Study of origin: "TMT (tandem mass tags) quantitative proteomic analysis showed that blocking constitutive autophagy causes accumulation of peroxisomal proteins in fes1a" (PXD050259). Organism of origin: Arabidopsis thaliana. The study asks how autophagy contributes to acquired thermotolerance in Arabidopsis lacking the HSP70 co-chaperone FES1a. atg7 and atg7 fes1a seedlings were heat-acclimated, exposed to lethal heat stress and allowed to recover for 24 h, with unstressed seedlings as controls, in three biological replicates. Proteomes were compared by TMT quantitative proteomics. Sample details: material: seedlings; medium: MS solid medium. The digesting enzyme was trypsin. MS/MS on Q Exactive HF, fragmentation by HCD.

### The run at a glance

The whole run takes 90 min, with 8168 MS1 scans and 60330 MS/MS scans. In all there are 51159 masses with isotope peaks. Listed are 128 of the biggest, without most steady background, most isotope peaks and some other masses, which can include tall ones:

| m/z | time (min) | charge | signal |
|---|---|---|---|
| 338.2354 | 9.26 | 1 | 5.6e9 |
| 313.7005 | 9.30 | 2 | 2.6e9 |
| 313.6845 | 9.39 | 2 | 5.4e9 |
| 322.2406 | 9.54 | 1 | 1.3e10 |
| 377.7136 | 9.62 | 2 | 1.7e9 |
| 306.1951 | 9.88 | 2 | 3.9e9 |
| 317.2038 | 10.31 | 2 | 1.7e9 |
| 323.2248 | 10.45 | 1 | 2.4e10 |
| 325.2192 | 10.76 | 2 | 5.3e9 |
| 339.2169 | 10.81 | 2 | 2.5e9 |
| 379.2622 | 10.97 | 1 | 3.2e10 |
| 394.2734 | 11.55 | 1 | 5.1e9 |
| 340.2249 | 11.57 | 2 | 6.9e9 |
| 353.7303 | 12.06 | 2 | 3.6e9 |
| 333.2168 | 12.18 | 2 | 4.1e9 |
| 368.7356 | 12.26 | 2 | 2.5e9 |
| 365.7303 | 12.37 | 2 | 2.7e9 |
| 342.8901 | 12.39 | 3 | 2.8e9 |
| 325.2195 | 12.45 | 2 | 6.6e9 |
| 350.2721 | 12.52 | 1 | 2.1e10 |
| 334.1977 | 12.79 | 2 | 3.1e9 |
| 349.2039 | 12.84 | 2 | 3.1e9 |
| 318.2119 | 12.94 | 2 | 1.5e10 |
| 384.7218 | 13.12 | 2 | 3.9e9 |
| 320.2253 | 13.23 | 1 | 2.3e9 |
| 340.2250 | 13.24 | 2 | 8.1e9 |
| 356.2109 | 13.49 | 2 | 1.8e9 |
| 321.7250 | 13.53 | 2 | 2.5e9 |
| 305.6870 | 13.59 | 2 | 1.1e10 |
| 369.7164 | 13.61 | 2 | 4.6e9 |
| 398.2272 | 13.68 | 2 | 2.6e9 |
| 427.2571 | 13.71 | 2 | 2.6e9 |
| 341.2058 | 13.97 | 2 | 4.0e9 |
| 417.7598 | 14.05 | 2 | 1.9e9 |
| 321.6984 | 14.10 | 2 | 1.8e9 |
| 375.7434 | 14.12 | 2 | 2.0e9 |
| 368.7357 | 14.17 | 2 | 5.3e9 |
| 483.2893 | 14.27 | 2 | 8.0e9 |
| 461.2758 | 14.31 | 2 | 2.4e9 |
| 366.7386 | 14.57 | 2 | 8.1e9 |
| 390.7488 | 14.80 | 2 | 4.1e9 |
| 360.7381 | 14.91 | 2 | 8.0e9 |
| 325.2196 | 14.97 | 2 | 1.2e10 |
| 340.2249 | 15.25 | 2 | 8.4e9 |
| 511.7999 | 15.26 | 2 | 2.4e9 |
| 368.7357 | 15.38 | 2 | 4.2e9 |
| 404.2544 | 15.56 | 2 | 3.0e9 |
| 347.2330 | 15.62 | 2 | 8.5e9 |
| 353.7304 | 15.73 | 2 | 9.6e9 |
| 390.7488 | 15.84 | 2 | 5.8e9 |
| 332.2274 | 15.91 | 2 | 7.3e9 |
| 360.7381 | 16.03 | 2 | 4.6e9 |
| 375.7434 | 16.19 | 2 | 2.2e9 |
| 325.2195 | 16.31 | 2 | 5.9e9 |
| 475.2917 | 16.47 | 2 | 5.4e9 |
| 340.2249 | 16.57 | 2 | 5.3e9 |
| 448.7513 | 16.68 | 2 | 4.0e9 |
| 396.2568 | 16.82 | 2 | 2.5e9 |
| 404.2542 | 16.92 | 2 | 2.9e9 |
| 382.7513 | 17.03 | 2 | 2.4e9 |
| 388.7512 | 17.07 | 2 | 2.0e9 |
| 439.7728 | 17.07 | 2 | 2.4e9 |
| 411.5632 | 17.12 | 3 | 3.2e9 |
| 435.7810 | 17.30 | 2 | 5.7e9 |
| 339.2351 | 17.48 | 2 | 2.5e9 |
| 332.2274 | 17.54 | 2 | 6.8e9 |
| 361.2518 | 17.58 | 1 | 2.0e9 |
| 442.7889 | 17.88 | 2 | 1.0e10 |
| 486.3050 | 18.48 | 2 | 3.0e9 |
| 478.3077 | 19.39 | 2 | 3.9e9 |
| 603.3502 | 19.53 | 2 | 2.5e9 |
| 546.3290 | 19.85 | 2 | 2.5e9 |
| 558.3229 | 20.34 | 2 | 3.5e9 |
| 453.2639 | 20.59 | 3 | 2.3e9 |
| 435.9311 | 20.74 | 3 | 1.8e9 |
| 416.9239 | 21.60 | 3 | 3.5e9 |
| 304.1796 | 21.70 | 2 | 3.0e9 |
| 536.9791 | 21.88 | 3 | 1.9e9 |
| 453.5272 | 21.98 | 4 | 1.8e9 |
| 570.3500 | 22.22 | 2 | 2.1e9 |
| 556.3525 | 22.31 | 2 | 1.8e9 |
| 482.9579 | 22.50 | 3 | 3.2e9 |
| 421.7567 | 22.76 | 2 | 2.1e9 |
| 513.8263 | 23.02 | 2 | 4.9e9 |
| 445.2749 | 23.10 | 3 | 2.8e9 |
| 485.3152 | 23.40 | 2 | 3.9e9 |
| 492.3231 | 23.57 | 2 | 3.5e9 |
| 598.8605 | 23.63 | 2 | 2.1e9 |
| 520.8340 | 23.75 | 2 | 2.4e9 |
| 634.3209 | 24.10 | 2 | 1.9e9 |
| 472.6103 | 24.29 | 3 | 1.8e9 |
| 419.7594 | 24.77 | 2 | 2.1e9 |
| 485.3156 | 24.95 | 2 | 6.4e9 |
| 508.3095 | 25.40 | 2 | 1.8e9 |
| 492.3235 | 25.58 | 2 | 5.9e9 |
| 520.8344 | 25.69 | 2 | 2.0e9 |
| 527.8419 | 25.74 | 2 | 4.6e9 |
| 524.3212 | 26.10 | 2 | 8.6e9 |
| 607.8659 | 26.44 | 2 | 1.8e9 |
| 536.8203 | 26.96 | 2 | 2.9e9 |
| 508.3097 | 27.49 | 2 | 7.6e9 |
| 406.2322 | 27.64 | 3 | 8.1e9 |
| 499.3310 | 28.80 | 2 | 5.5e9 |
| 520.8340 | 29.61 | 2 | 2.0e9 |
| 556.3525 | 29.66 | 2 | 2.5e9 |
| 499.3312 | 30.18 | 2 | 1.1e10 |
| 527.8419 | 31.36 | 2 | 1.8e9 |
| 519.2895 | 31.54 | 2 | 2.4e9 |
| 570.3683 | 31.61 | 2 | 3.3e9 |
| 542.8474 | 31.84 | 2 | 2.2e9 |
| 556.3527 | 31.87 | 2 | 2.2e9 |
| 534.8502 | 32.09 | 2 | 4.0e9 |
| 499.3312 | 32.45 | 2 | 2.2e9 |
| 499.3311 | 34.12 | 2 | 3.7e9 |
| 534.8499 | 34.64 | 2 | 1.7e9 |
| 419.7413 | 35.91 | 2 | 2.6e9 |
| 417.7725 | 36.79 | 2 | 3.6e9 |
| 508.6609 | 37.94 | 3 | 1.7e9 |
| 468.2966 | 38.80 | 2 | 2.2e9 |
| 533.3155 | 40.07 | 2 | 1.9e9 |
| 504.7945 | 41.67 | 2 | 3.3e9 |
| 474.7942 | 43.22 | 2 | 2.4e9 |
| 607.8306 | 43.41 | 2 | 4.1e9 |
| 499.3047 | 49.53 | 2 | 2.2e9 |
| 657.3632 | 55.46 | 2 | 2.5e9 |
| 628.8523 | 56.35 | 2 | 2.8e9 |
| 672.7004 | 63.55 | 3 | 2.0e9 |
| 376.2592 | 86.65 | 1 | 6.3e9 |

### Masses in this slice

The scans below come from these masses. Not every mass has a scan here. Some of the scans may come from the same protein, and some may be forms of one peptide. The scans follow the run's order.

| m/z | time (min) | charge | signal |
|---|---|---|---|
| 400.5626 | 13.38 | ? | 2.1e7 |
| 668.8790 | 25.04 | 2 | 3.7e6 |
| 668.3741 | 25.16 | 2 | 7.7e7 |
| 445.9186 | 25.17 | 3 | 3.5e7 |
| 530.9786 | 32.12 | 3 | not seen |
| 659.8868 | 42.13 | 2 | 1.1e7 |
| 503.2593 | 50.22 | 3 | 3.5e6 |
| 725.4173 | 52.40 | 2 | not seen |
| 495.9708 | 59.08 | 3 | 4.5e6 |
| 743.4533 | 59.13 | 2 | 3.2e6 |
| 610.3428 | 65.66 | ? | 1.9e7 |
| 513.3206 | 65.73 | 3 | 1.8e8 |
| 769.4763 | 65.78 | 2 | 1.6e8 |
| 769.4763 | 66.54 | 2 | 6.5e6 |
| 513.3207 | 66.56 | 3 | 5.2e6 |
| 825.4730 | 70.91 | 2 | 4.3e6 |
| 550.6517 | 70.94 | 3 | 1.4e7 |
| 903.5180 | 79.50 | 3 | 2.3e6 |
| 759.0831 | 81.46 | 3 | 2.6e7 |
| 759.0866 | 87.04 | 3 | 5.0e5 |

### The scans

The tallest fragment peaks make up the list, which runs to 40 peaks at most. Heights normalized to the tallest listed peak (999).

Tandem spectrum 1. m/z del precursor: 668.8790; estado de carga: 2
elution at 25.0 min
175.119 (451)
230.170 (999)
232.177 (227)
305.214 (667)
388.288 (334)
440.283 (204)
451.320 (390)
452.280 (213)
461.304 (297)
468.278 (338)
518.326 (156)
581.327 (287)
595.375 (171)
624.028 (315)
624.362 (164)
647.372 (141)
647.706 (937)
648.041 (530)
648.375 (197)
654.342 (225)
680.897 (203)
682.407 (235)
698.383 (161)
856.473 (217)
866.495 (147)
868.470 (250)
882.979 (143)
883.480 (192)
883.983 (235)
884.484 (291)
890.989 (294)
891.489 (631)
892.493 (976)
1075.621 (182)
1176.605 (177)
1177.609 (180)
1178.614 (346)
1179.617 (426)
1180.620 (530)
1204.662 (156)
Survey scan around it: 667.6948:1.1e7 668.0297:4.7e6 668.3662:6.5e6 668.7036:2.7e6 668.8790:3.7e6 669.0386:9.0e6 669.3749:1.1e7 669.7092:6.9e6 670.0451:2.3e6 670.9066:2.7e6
Rank 1: (tmtpro)-YGESGSK(tmtpro) isolated at M+1 (confidence 0.65)
Protein: ATP synthase subunit delta, chloroplastic (ATPD, Q9SSS9), if the peptide is right
Fragment ions:
175.119 (451) unassigned
230.170 (999) unassigned
232.177 (227) unassigned
305.214 (667) tag ion
388.288 (334) unassigned
440.283 (204) a1
451.320 (390) y1
452.280 (213) unassigned
461.304 (297) unassigned
468.278 (338) b1
518.326 (156) unassigned
581.327 (287) unassigned
595.375 (171) y3
624.028 (315) unassigned
624.362 (164) unassigned
647.372 (141) unassigned
647.706 (937) unassigned
648.041 (530) unassigned
648.375 (197) unassigned
654.342 (225) b3
680.897 (203) unassigned
682.407 (235) y4
698.383 (161) unassigned
856.473 (217) unassigned
866.495 (147) unassigned
868.470 (250) y6
882.979 (143) unassigned
883.480 (192) unassigned
883.983 (235) unassigned
884.484 (291) unassigned
890.989 (294) unassigned
891.489 (631) unassigned
892.493 (976) unassigned
1075.621 (182) unassigned
1176.605 (177) unassigned
1177.609 (180) unassigned
1178.614 (346) unassigned
1179.617 (426) unassigned
1180.620 (530) unassigned
1204.662 (156) unassigned

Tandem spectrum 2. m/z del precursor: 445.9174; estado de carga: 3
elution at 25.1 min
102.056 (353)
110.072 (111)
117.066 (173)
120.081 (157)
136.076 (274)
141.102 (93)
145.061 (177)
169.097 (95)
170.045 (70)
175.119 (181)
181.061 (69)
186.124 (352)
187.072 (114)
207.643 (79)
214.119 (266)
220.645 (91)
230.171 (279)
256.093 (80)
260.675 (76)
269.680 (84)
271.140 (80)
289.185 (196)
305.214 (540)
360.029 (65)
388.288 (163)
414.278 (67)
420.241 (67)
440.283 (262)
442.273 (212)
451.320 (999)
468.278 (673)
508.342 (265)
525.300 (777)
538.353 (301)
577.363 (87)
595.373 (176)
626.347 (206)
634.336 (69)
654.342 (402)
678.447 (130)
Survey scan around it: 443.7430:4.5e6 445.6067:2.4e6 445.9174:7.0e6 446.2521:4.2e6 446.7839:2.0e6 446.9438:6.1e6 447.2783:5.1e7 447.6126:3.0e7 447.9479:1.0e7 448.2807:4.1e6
Rank 1: (tmtpro)-YGESGSK(tmtpro) (confidence 0.99)
Protein: ATP synthase subunit delta, chloroplastic (ATPD, Q9SSS9)
Fragment ions:
102.056 (353) Imm-E
110.072 (111) unassigned
117.066 (173) internal SG-CO
120.081 (157) unassigned
136.076 (274) Imm-Y
141.102 (93) unassigned
145.061 (177) internal SG
169.097 (95) unassigned
170.045 (70) unassigned
175.119 (181) unassigned
181.061 (69) unassigned
186.124 (352) unassigned
187.072 (114) internal GE
207.643 (79) unassigned
214.119 (266) unassigned
220.645 (91) unassigned
230.171 (279) unassigned
256.093 (80) unassigned
260.675 (76) y2-H2O 2+
269.680 (84) y2 2+
271.140 (80) unassigned
289.185 (196) y3-H2O 2+
305.214 (540) tag ion
360.029 (65) unassigned
388.288 (163) unassigned
414.278 (67) unassigned
420.241 (67) unassigned
440.283 (262) a1
442.273 (212) unassigned
451.320 (999) y1
468.278 (673) b1
508.342 (265) unassigned
525.300 (777) b2
538.353 (301) y2
577.363 (87) y3-H2O
595.373 (176) y3
626.347 (206) a3
634.336 (69) unassigned
654.342 (402) b3
678.447 (130) unassigned

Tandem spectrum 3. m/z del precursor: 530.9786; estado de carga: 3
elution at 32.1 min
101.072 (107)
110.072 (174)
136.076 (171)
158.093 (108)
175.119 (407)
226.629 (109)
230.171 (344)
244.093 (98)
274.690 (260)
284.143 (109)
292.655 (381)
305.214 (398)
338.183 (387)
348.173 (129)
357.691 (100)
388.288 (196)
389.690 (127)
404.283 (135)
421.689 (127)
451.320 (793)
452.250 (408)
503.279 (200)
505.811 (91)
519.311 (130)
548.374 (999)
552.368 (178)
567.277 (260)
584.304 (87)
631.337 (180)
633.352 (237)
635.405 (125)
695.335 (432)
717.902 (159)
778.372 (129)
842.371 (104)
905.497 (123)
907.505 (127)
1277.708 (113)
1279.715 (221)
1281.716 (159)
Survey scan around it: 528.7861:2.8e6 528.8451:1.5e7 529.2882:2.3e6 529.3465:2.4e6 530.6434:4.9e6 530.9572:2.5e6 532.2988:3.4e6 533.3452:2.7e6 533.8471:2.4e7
Rank 1: unidentified

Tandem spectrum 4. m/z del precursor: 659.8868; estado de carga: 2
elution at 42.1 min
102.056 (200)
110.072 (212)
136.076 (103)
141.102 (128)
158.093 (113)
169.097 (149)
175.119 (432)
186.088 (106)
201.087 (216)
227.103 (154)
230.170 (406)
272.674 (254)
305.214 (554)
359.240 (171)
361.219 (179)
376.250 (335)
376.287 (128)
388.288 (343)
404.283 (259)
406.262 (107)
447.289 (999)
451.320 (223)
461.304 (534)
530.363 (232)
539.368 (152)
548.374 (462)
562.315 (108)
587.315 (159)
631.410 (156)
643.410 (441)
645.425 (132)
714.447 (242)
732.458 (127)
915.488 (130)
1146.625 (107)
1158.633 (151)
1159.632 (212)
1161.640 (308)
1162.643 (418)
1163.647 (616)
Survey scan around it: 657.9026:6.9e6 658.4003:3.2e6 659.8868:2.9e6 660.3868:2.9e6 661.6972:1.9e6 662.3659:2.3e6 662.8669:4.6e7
Rank 1: (tmtpro)-VLNTPEVSR (confidence 0.99)
Protein: EH domain-containing protein 1 (EHD1, Q94CF0)
Fragment ions:
102.056 (200) Imm-E
110.072 (212) unassigned
136.076 (103) unassigned
141.102 (128) unassigned
158.093 (113) y1-NH3
169.097 (149) unassigned
175.119 (432) y1
186.088 (106) unassigned
201.087 (216) unassigned
227.103 (154) unassigned
230.170 (406) unassigned
272.674 (254) unassigned
305.214 (554) tag ion
359.240 (171) unassigned
361.219 (179) y3
376.250 (335) unassigned
376.287 (128) a1
388.288 (343) unassigned
404.283 (259) b1
406.262 (107) unassigned
447.289 (999) unassigned
451.320 (223) unassigned
461.304 (534) unassigned
530.363 (232) unassigned
539.368 (152) unassigned
548.374 (462) unassigned
562.315 (108) unassigned
587.315 (159) y5
631.410 (156) b3
643.410 (441) unassigned
645.425 (132) unassigned
714.447 (242) b4-H2O
732.458 (127) b4
915.488 (130) y8
1146.625 (107) unassigned
1158.633 (151) unassigned
1159.632 (212) unassigned
1161.640 (308) unassigned
1162.643 (418) unassigned
1163.647 (616) unassigned

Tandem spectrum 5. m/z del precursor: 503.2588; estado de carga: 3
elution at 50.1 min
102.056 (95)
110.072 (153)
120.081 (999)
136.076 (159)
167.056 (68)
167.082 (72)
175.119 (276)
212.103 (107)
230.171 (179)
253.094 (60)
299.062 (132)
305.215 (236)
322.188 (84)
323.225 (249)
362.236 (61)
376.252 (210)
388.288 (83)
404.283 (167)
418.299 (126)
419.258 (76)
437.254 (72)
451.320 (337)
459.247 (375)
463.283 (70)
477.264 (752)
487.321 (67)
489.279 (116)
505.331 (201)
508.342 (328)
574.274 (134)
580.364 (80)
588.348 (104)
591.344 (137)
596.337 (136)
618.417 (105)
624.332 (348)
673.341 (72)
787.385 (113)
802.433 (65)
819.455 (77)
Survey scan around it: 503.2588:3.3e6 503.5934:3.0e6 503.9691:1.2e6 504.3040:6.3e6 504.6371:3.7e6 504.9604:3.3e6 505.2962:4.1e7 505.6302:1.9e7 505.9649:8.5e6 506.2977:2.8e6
Rank 1: (tmtpro)-GDFPNVDHFR (confidence 0.99)
Protein: EH domain-containing protein 1 (EHD1, Q94CF0)
Fragment ions:
102.056 (95) unassigned
110.072 (153) Imm-H
120.081 (999) Imm-F
136.076 (159) unassigned
167.056 (68) unassigned
167.082 (72) unassigned
175.119 (276) y1
212.103 (107) internal PN
230.171 (179) unassigned
253.094 (60) internal DH
299.062 (132) unassigned
305.215 (236) tag ion
322.188 (84) y2
323.225 (249) unassigned
362.236 (61) b1
376.252 (210) unassigned
388.288 (83) unassigned
404.283 (167) unassigned
418.299 (126) unassigned
419.258 (76) unassigned
437.254 (72) unassigned
451.320 (337) unassigned
459.247 (375) y3
463.283 (70) unassigned
477.264 (752) b2
487.321 (67) unassigned
489.279 (116) unassigned
505.331 (201) unassigned
508.342 (328) unassigned
574.274 (134) y4
580.364 (80) unassigned
588.348 (104) unassigned
591.344 (137) unassigned
596.337 (136) a3
618.417 (105) unassigned
624.332 (348) b3
673.341 (72) y5
787.385 (113) y6
802.433 (65) unassigned
819.455 (77) unassigned
Probable second peptide in the scan: (tmtpro)-ASQLDVVVTNR, charge 3, m/z 502.63; its peaks: b2 = 463.283; y4 = 489.279; y5 = 588.348; b3 = 591.344; b5 = 819.455

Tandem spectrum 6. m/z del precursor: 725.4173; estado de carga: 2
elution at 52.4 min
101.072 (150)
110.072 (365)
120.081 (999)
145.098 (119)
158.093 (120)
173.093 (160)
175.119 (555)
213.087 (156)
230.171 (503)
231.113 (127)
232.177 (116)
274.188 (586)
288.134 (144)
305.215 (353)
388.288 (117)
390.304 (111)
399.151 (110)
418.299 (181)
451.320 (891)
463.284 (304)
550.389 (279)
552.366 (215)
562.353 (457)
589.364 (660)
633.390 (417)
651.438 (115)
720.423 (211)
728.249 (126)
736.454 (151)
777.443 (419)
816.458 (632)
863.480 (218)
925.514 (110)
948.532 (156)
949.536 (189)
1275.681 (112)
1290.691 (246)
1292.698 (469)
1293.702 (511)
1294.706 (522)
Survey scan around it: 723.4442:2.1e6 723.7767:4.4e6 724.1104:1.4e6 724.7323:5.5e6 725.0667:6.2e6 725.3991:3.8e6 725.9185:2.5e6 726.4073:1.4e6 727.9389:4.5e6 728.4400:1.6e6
Rank 1: (tmtpro)-LTDTQLAEVR (confidence 0.99)
Protein: ATP synthase subunit delta, chloroplastic (ATPD, Q9SSS9)
Fragment ions:
101.072 (150) Imm-Q
110.072 (365) unassigned
120.081 (999) unassigned
145.098 (119) unassigned
158.093 (120) y1-NH3
173.093 (160) unassigned
175.119 (555) y1
213.087 (156) unassigned
230.171 (503) unassigned
231.113 (127) unassigned
232.177 (116) unassigned
274.188 (586) y2
288.134 (144) unassigned
305.215 (353) tag ion
388.288 (117) unassigned
390.304 (111) a1
399.151 (110) unassigned
418.299 (181) b1
451.320 (891) unassigned
463.284 (304) unassigned
550.389 (279) unassigned
552.366 (215) unassigned
562.353 (457) unassigned
589.364 (660) unassigned
633.390 (417) unassigned
651.438 (115) unassigned
720.423 (211) unassigned
728.249 (126) unassigned
736.454 (151) unassigned
777.443 (419) unassigned
816.458 (632) y7
863.480 (218) b5
925.514 (110) unassigned
948.532 (156) unassigned
949.536 (189) unassigned
1275.681 (112) unassigned
1290.691 (246) unassigned
1292.698 (469) unassigned
1293.702 (511) unassigned
1294.706 (522) unassigned

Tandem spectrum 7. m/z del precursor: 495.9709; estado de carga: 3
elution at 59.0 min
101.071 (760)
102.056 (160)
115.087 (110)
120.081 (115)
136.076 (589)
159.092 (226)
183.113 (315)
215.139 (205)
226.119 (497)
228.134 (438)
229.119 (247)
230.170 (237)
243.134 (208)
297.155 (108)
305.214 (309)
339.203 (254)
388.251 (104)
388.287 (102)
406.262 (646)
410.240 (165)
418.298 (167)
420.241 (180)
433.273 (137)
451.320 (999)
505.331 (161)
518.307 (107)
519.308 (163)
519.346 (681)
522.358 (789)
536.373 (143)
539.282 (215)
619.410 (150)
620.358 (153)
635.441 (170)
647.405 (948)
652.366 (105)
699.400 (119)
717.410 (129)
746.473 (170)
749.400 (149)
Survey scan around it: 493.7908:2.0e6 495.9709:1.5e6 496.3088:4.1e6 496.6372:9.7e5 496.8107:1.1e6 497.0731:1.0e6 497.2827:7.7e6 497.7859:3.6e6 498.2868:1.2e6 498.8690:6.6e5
Rank 1: LEAPQLAQIAK(tmtpro) (confidence 0.99)
Protein: ATP synthase subunit delta, chloroplastic (ATPD, Q9SSS9)
Fragment ions:
101.071 (760) Imm-Q
102.056 (160) Imm-E
115.087 (110) unassigned
120.081 (115) unassigned
136.076 (589) unassigned
159.092 (226) unassigned
183.113 (315) unassigned
215.139 (205) a2
226.119 (497) unassigned
228.134 (438) unassigned
229.119 (247) unassigned
230.170 (237) unassigned
243.134 (208) b2
297.155 (108) internal APQ
305.214 (309) tag ion
339.203 (254) internal PQL
388.251 (104) unassigned
388.287 (102) unassigned
406.262 (646) unassigned
410.240 (165) internal APQL
418.298 (167) unassigned
420.241 (180) unassigned
433.273 (137) unassigned
451.320 (999) y1
505.331 (161) y2-NH3
518.307 (107) unassigned
519.308 (163) unassigned
519.346 (681) unassigned
522.358 (789) y2
536.373 (143) unassigned
539.282 (215) b5
619.410 (150) unassigned
620.358 (153) unassigned
635.441 (170) y3
647.405 (948) unassigned
652.366 (105) b6
699.400 (119) unassigned
717.410 (129) unassigned
746.473 (170) y4-NH3
749.400 (149) unassigned

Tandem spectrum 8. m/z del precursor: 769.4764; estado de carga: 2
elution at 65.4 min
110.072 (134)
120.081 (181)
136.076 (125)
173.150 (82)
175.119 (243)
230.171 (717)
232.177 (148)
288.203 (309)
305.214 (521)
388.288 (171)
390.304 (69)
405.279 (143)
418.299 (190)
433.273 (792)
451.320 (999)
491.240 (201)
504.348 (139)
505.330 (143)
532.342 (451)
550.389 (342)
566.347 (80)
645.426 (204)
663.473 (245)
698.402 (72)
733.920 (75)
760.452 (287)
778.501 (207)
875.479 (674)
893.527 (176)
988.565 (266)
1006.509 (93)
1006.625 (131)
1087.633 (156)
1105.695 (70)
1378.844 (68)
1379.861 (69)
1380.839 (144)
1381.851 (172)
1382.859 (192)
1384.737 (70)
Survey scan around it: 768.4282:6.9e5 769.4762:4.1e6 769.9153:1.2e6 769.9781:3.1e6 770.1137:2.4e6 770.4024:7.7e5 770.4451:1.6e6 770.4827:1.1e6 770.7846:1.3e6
Rank 1: (tmtpro)-QVIDDIVK(tmtpro) (confidence 0.99)
Protein: ATP synthase subunit delta, chloroplastic (ATPD, Q9SSS9)
Fragment ions:
110.072 (134) unassigned
120.081 (181) unassigned
136.076 (125) unassigned
173.150 (82) unassigned
175.119 (243) unassigned
230.171 (717) unassigned
232.177 (148) unassigned
288.203 (309) unassigned
305.214 (521) tag ion
388.288 (171) unassigned
390.304 (69) unassigned
405.279 (143) a1
418.299 (190) unassigned
433.273 (792) b1
451.320 (999) y1
491.240 (201) unassigned
504.348 (139) a2
505.330 (143) unassigned
532.342 (451) b2
550.389 (342) y2
566.347 (80) unassigned
645.426 (204) b3
663.473 (245) y3
698.402 (72) unassigned
733.920 (75) unassigned
760.452 (287) b4
778.501 (207) y4
875.479 (674) b5
893.527 (176) y5
988.565 (266) b6
1006.509 (93) unassigned
1006.625 (131) unassigned
1087.633 (156) b7
1105.695 (70) unassigned
1378.844 (68) unassigned
1379.861 (69) unassigned
1380.839 (144) unassigned
1381.851 (172) unassigned
1382.859 (192) unassigned
1384.737 (70) unassigned

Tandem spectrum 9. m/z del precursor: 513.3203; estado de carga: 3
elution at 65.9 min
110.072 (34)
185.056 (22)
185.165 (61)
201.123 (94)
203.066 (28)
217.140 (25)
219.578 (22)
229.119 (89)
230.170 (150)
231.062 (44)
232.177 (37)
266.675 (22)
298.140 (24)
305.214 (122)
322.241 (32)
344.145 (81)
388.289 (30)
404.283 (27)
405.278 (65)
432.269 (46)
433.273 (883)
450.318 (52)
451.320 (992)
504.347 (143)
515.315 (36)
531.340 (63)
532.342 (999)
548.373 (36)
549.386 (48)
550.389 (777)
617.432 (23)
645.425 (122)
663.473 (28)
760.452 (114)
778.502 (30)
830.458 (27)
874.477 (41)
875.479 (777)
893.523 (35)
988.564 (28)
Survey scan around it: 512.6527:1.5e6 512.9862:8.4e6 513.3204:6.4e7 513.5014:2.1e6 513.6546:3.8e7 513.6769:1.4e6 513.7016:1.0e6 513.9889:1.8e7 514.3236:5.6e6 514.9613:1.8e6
Same neutral mass as scan 8, at another charge. Recurring here: scan 8's b4, b5, b6, y1, y2, y3, y4 and y5.
Rank 1: (tmtpro)-QVIDDIVK(tmtpro) (confidence 0.99)
Protein: ATP synthase subunit delta, chloroplastic (ATPD, Q9SSS9)
Fragment ions:
110.072 (34) unassigned
185.056 (22) unassigned
185.165 (61) unassigned
201.123 (94) internal ID-CO
203.066 (28) internal DD-CO
217.140 (25) unassigned
219.578 (22) unassigned
229.119 (89) internal ID
230.170 (150) unassigned
231.062 (44) internal DD
232.177 (37) unassigned
266.675 (22) unassigned
298.140 (24) unassigned
305.214 (122) tag ion
322.241 (32) unassigned
344.145 (81) internal IDD
388.289 (30) unassigned
404.283 (27) unassigned
405.278 (65) a1
432.269 (46) unassigned
433.273 (883) b1
450.318 (52) unassigned
451.320 (992) y1
504.347 (143) a2
515.315 (36) b2-NH3
531.340 (63) unassigned
532.342 (999) b2
548.373 (36) unassigned
549.386 (48) unassigned
550.389 (777) y2
617.432 (23) a3
645.425 (122) b3
663.473 (28) y3
760.452 (114) b4
778.502 (30) y4
830.458 (27) unassigned
874.477 (41) unassigned
875.479 (777) b5
893.523 (35) y5
988.564 (28) b6

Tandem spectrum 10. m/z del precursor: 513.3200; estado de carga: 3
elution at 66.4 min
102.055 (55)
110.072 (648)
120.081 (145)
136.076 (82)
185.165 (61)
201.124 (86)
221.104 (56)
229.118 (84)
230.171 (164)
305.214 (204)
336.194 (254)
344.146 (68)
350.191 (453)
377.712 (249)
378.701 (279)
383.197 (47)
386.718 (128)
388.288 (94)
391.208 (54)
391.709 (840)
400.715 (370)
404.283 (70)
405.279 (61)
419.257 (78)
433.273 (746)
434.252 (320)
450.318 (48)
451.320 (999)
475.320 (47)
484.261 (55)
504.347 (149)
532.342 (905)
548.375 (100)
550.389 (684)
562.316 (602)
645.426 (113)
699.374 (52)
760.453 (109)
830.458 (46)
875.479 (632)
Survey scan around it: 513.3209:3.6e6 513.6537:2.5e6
Same neutral mass as scan 8, in a different charge state. Recurring here: that scan's b1, b2, b3, b4, b5, y1 and y2.
Rank 1: (tmtpro)-QVIDDIVK(tmtpro) (confidence 0.99)
Protein: ATP synthase subunit delta, chloroplastic (ATPD, Q9SSS9)
Fragment ions:
102.055 (55) unassigned
110.072 (648) unassigned
120.081 (145) unassigned
136.076 (82) unassigned
185.165 (61) unassigned
201.124 (86) internal ID-CO
221.104 (56) unassigned
229.118 (84) internal ID
230.171 (164) unassigned
305.214 (204) tag ion
336.194 (254) unassigned
344.146 (68) internal IDD
350.191 (453) unassigned
377.712 (249) unassigned
378.701 (279) unassigned
383.197 (47) unassigned
386.718 (128) unassigned
388.288 (94) unassigned
391.208 (54) unassigned
391.709 (840) unassigned
400.715 (370) unassigned
404.283 (70) unassigned
405.279 (61) a1
419.257 (78) unassigned
433.273 (746) b1
434.252 (320) unassigned
450.318 (48) unassigned
451.320 (999) y1
475.320 (47) unassigned
484.261 (55) unassigned
504.347 (149) a2
532.342 (905) b2
548.375 (100) unassigned
550.389 (684) y2
562.316 (602) unassigned
645.426 (113) b3
699.374 (52) unassigned
760.453 (109) b4
830.458 (46) unassigned
875.479 (632) b5

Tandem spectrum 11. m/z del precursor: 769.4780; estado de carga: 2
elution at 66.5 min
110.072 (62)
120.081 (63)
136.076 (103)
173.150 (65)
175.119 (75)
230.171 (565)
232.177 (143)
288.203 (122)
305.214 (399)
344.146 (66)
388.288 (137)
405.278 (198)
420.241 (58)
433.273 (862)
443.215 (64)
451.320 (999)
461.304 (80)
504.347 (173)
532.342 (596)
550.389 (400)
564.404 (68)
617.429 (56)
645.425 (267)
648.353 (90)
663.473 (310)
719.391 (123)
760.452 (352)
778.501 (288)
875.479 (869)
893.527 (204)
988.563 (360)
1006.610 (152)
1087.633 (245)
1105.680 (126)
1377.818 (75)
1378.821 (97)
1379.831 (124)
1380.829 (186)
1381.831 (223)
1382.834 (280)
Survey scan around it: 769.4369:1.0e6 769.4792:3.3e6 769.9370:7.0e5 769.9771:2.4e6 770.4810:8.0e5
The same neutral mass as scan 9, in a different charge state. Recurring here: that scan's b4, b5, b6, y1, y2, y3, y4 and y5.
Rank 1: (tmtpro)-QVIDDIVK(tmtpro) (confidence 0.99)
Protein: ATP synthase subunit delta, chloroplastic (ATPD, Q9SSS9)
Fragment ions:
110.072 (62) unassigned
120.081 (63) unassigned
136.076 (103) unassigned
173.150 (65) unassigned
175.119 (75) unassigned
230.171 (565) unassigned
232.177 (143) unassigned
288.203 (122) unassigned
305.214 (399) tag ion
344.146 (66) internal IDD
388.288 (137) unassigned
405.278 (198) a1
420.241 (58) unassigned
433.273 (862) b1
443.215 (64) internal VIDD
451.320 (999) y1
461.304 (80) unassigned
504.347 (173) a2
532.342 (596) b2
550.389 (400) y2
564.404 (68) unassigned
617.429 (56) a3
645.425 (267) b3
648.353 (90) unassigned
663.473 (310) y3
719.391 (123) unassigned
760.452 (352) b4
778.501 (288) y4
875.479 (869) b5
893.527 (204) y5
988.563 (360) b6
1006.610 (152) y6
1087.633 (245) b7
1105.680 (126) y7
1377.818 (75) unassigned
1378.821 (97) unassigned
1379.831 (124) unassigned
1380.829 (186) unassigned
1381.831 (223) unassigned
1382.834 (280) unassigned

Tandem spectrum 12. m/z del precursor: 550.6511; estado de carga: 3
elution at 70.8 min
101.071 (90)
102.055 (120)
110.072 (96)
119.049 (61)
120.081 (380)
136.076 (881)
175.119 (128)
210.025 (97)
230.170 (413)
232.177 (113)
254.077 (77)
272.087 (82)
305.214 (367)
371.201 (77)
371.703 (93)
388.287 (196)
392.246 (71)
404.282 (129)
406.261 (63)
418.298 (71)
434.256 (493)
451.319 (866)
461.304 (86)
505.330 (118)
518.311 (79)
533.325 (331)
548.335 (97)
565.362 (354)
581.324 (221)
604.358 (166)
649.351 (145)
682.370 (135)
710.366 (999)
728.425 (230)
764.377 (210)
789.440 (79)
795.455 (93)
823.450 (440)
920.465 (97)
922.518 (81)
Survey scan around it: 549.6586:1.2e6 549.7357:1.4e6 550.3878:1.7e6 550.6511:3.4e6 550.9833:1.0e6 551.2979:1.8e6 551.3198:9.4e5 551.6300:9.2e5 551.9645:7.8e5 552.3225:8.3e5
Rank 1: (tmtpro)-EFELVYNK(tmtpro) (confidence 0.99)
Protein: ATP synthase subunit delta, chloroplastic (ATPD, Q9SSS9)
Fragment ions:
101.071 (90) unassigned
102.055 (120) Imm-E
110.072 (96) unassigned
119.049 (61) unassigned
120.081 (380) Imm-F
136.076 (881) Imm-Y
175.119 (128) unassigned
210.025 (97) unassigned
230.170 (413) unassigned
232.177 (113) unassigned
254.077 (77) unassigned
272.087 (82) unassigned
305.214 (367) tag ion
371.201 (77) unassigned
371.703 (93) unassigned
388.287 (196) unassigned
392.246 (71) unassigned
404.282 (129) unassigned
406.261 (63) a1
418.298 (71) unassigned
434.256 (493) b1
451.319 (866) y1
461.304 (86) unassigned
505.330 (118) unassigned
518.311 (79) unassigned
533.325 (331) unassigned
548.335 (97) y2-NH3
565.362 (354) y2
581.324 (221) b2
604.358 (166) unassigned
649.351 (145) unassigned
682.370 (135) a3
710.366 (999) b3
728.425 (230) y3
764.377 (210) unassigned
789.440 (79) unassigned
795.455 (93) a4
823.450 (440) b4
920.465 (97) unassigned
922.518 (81) b5
Probable second peptide in the scan: (tmtpro)-EVAQGVDMMIVR, charge 3, m/z 551.30; its peaks: y1 = 175.119; y4 = 518.311; b2 = 533.325; b3 = 604.358; y5 = 649.351; y6 = 764.377; b5 = 789.440; y8 = 920.465

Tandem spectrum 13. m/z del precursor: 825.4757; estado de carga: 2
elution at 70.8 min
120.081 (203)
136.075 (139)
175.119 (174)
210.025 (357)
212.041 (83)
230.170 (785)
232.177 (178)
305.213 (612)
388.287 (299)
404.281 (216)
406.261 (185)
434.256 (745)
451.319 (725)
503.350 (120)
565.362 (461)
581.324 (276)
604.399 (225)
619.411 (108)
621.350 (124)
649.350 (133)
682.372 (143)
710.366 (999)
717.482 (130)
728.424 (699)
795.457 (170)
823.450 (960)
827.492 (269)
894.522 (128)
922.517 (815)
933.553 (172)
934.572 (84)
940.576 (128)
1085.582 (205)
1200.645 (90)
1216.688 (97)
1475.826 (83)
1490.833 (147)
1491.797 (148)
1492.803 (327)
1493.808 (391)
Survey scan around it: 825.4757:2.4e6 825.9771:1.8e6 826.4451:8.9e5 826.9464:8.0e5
Same neutral mass as scan 12, in a different charge state and at about the same time. The peaks in common include that scan's b1, b2, b3, b4, b5, y1, y2 and y3.
Rank 1: (tmtpro)-EFELVYNK(tmtpro) (confidence 0.99)
Protein: ATP synthase subunit delta, chloroplastic (ATPD, Q9SSS9)
Fragment ions:
120.081 (203) Imm-F
136.075 (139) Imm-Y
175.119 (174) unassigned
210.025 (357) unassigned
212.041 (83) unassigned
230.170 (785) unassigned
232.177 (178) unassigned
305.213 (612) tag ion
388.287 (299) unassigned
404.281 (216) unassigned
406.261 (185) a1
434.256 (745) b1
451.319 (725) y1
503.350 (120) unassigned
565.362 (461) y2
581.324 (276) b2
604.399 (225) unassigned
619.411 (108) unassigned
621.350 (124) unassigned
649.350 (133) unassigned
682.372 (143) a3
710.366 (999) b3
717.482 (130) unassigned
728.424 (699) y3
795.457 (170) a4
823.450 (960) b4
827.492 (269) y4
894.522 (128) a5
922.517 (815) b5
933.553 (172) unassigned
934.572 (84) unassigned
940.576 (128) y5
1085.582 (205) b6
1200.645 (90) unassigned
1216.688 (97) y7
1475.826 (83) unassigned
1490.833 (147) unassigned
1491.797 (148) unassigned
1492.803 (327) unassigned
1493.808 (391) unassigned

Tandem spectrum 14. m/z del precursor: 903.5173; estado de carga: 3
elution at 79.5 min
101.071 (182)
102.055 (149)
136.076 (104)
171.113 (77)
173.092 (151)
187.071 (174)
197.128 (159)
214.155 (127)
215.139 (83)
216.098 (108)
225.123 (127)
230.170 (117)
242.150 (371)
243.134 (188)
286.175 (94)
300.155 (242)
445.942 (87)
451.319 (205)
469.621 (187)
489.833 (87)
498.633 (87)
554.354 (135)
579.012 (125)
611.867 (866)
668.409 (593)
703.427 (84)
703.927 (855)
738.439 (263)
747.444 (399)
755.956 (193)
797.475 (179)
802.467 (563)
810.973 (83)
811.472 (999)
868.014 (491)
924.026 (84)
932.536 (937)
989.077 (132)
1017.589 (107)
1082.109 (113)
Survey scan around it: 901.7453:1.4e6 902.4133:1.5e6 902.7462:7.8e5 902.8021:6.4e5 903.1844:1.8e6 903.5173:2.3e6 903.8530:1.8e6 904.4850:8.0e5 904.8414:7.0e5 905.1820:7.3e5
Rank 1: (tmtpro)-K(tmtpro)QLEDIASQLELGEIQLAT isolated at M+1 (confidence 0.95)
Protein: ATP synthase subunit delta, chloroplastic (ATPD, Q9SSS9)
Fragment ions:
101.071 (182) Imm-Q
102.055 (149) y1-H2O
136.076 (104) unassigned
171.113 (77) internal LG
173.092 (151) y2-H2O
187.071 (174) internal GE
197.128 (159) unassigned
214.155 (127) internal QL-CO
215.139 (83) internal LE-CO
216.098 (108) internal SQ
225.123 (127) internal LE-H2O
230.170 (117) unassigned
242.150 (371) internal QL
243.134 (188) internal LE
286.175 (94) y3-H2O
300.155 (242) internal DIA
445.942 (87) unassigned
451.319 (205) unassigned
469.621 (187) unassigned
489.833 (87) b3 2+
498.633 (87) unassigned
554.354 (135) b4 2+
579.012 (125) unassigned
611.867 (866) b5 2+
668.409 (593) b6 2+
703.427 (84) unassigned
703.927 (855) b7 2+
738.439 (263) b8-H2O 2+
747.444 (399) b8 2+
755.956 (193) unassigned
797.475 (179) unassigned
802.467 (563) b9-H2O 2+
810.973 (83) unassigned
811.472 (999) b9 2+
868.014 (491) b10 2+
924.026 (84) b11-NH3 2+
932.536 (937) b11 2+
989.077 (132) b12 2+
1017.589 (107) b13 2+
1082.109 (113) b14 2+

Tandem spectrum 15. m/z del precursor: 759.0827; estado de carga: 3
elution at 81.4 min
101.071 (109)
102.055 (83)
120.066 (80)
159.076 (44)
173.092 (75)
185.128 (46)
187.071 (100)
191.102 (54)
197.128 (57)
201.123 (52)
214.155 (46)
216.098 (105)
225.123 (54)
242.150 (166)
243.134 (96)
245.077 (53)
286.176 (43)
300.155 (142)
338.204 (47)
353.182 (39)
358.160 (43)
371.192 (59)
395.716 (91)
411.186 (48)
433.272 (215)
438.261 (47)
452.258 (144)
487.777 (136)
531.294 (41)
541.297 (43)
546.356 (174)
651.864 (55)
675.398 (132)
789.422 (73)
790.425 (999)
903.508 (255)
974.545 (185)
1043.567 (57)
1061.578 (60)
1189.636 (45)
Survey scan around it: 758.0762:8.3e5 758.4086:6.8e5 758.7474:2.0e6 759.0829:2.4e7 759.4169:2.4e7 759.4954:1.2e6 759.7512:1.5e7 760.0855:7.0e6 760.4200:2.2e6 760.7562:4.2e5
Rank 1: (tmtpro)-QLEDIASQLELGEIQLAT (confidence 0.99)
Protein: ATP synthase subunit delta, chloroplastic (ATPD, Q9SSS9)
Fragment ions:
101.071 (109) Imm-Q
102.055 (83) y1-H2O
120.066 (80) y1
159.076 (44) internal AS
173.092 (75) y2-H2O
185.128 (46) internal IA
187.071 (100) internal GE
191.102 (54) y2
197.128 (57) unassigned
201.123 (52) unassigned
214.155 (46) internal QL-CO
216.098 (105) internal SQ
225.123 (54) internal LE-H2O
242.150 (166) internal QL
243.134 (96) internal LE
245.077 (53) internal ED
286.176 (43) y3-H2O
300.155 (142) internal DIA
338.204 (47) unassigned
353.182 (39) internal QLE-H2O
358.160 (43) internal LED
371.192 (59) internal QLE
395.716 (91) unassigned
411.186 (48) unassigned
433.272 (215) b1
438.261 (47) unassigned
452.258 (144) unassigned
487.777 (136) unassigned
531.294 (41) unassigned
541.297 (43) unassigned
546.356 (174) b2
651.864 (55) unassigned
675.398 (132) b3
789.422 (73) unassigned
790.425 (999) b4
903.508 (255) b5
974.545 (185) b6
1043.567 (57) b7-H2O
1061.578 (60) b7
1189.636 (45) b8

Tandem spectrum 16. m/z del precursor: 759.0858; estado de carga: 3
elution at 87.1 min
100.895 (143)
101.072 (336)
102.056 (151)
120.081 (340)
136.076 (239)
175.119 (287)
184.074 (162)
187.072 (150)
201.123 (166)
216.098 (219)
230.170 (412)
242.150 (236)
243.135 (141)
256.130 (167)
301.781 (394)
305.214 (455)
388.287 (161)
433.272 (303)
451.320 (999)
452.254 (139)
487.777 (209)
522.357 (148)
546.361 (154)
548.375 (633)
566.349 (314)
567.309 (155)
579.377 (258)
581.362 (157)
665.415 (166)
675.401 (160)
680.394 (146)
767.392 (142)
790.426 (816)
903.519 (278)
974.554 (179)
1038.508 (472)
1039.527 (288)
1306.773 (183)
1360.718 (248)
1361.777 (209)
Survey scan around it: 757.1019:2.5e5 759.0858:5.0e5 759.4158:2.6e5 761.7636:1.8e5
The same precursor as scan 15, but 6 min later. Recurring here: that scan's b1, b2, b3, b4, b5 and b6.
Rank 1: (tmtpro)-QLEDIASQLELGEIQLAT (confidence 0.90)
Protein: ATP synthase subunit delta, chloroplastic (ATPD, Q9SSS9)
Fragment ions:
100.895 (143) unassigned
101.072 (336) Imm-Q
102.056 (151) y1-H2O
120.081 (340) unassigned
136.076 (239) unassigned
175.119 (287) unassigned
184.074 (162) unassigned
187.072 (150) unassigned
201.123 (166) unassigned
216.098 (219) unassigned
230.170 (412) unassigned
242.150 (236) unassigned
243.135 (141) unassigned
256.130 (167) unassigned
301.781 (394) unassigned
305.214 (455) tag ion
388.287 (161) unassigned
433.272 (303) b1
451.320 (999) unassigned
452.254 (139) unassigned
487.777 (209) unassigned
522.357 (148) unassigned
546.361 (154) b2
548.375 (633) unassigned
566.349 (314) unassigned
567.309 (155) unassigned
579.377 (258) unassigned
581.362 (157) unassigned
665.415 (166) unassigned
675.401 (160) b3
680.394 (146) unassigned
767.392 (142) unassigned
790.426 (816) b4
903.519 (278) b5
974.554 (179) b6
1038.508 (472) unassigned
1039.527 (288) unassigned
1306.773 (183) unassigned
1360.718 (248) unassigned
1361.777 (209) unassigned

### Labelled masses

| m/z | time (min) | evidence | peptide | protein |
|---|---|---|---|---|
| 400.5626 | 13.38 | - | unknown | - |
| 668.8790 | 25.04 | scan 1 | (tmtpro)-YGESGSK(tmtpro) isolated at M+1 (uncertain) | ATPD, if the peptide is right |
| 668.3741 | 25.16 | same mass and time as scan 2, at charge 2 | (tmtpro)-YGESGSK(tmtpro) | ATPD |
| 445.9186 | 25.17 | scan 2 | (tmtpro)-YGESGSK(tmtpro) | ATPD |
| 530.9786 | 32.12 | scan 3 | unknown | - |
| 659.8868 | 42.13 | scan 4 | (tmtpro)-VLNTPEVSR | EHD1 |
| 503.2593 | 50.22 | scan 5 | (tmtpro)-GDFPNVDHFR | EHD1 |
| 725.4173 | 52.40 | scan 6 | (tmtpro)-LTDTQLAEVR | ATPD |
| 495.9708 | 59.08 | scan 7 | LEAPQLAQIAK(tmtpro) | ATPD |
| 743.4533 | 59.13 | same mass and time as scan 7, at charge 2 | LEAPQLAQIAK(tmtpro) | ATPD |
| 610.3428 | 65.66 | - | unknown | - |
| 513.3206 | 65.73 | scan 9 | (tmtpro)-QVIDDIVK(tmtpro) | ATPD |
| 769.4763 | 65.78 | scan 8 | (tmtpro)-QVIDDIVK(tmtpro) | ATPD |
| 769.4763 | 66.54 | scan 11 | (tmtpro)-QVIDDIVK(tmtpro) | ATPD |
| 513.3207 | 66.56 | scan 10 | (tmtpro)-QVIDDIVK(tmtpro) | ATPD |
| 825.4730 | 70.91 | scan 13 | (tmtpro)-EFELVYNK(tmtpro) | ATPD |
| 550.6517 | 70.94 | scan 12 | (tmtpro)-EFELVYNK(tmtpro) | ATPD |
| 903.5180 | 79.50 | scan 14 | (tmtpro)-K(tmtpro)QLEDIASQLELGEIQLAT isolated at M+1 | ATPD |
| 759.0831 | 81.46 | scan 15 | (tmtpro)-QLEDIASQLELGEIQLAT | ATPD |
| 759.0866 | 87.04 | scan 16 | (tmtpro)-QLEDIASQLELGEIQLAT | ATPD |

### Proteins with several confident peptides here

- Scans 2, 6, 7, 8, 9, 10, 11, 12, 13, 14, 15 and 16: 7 peptides of ATP synthase subunit delta, chloroplastic (ATPD, Q9SSS9). These scans cover residues 104-111, 141-158, 163-173, 202-208 and 216-234 of its 234 residues. Scan 1 may belong here too.
- Scans 4 and 5: 2 peptides of EH domain-containing protein 1 (EHD1, Q94CF0). These scans cover residues 382-390 and 494-503 of its 545 residues.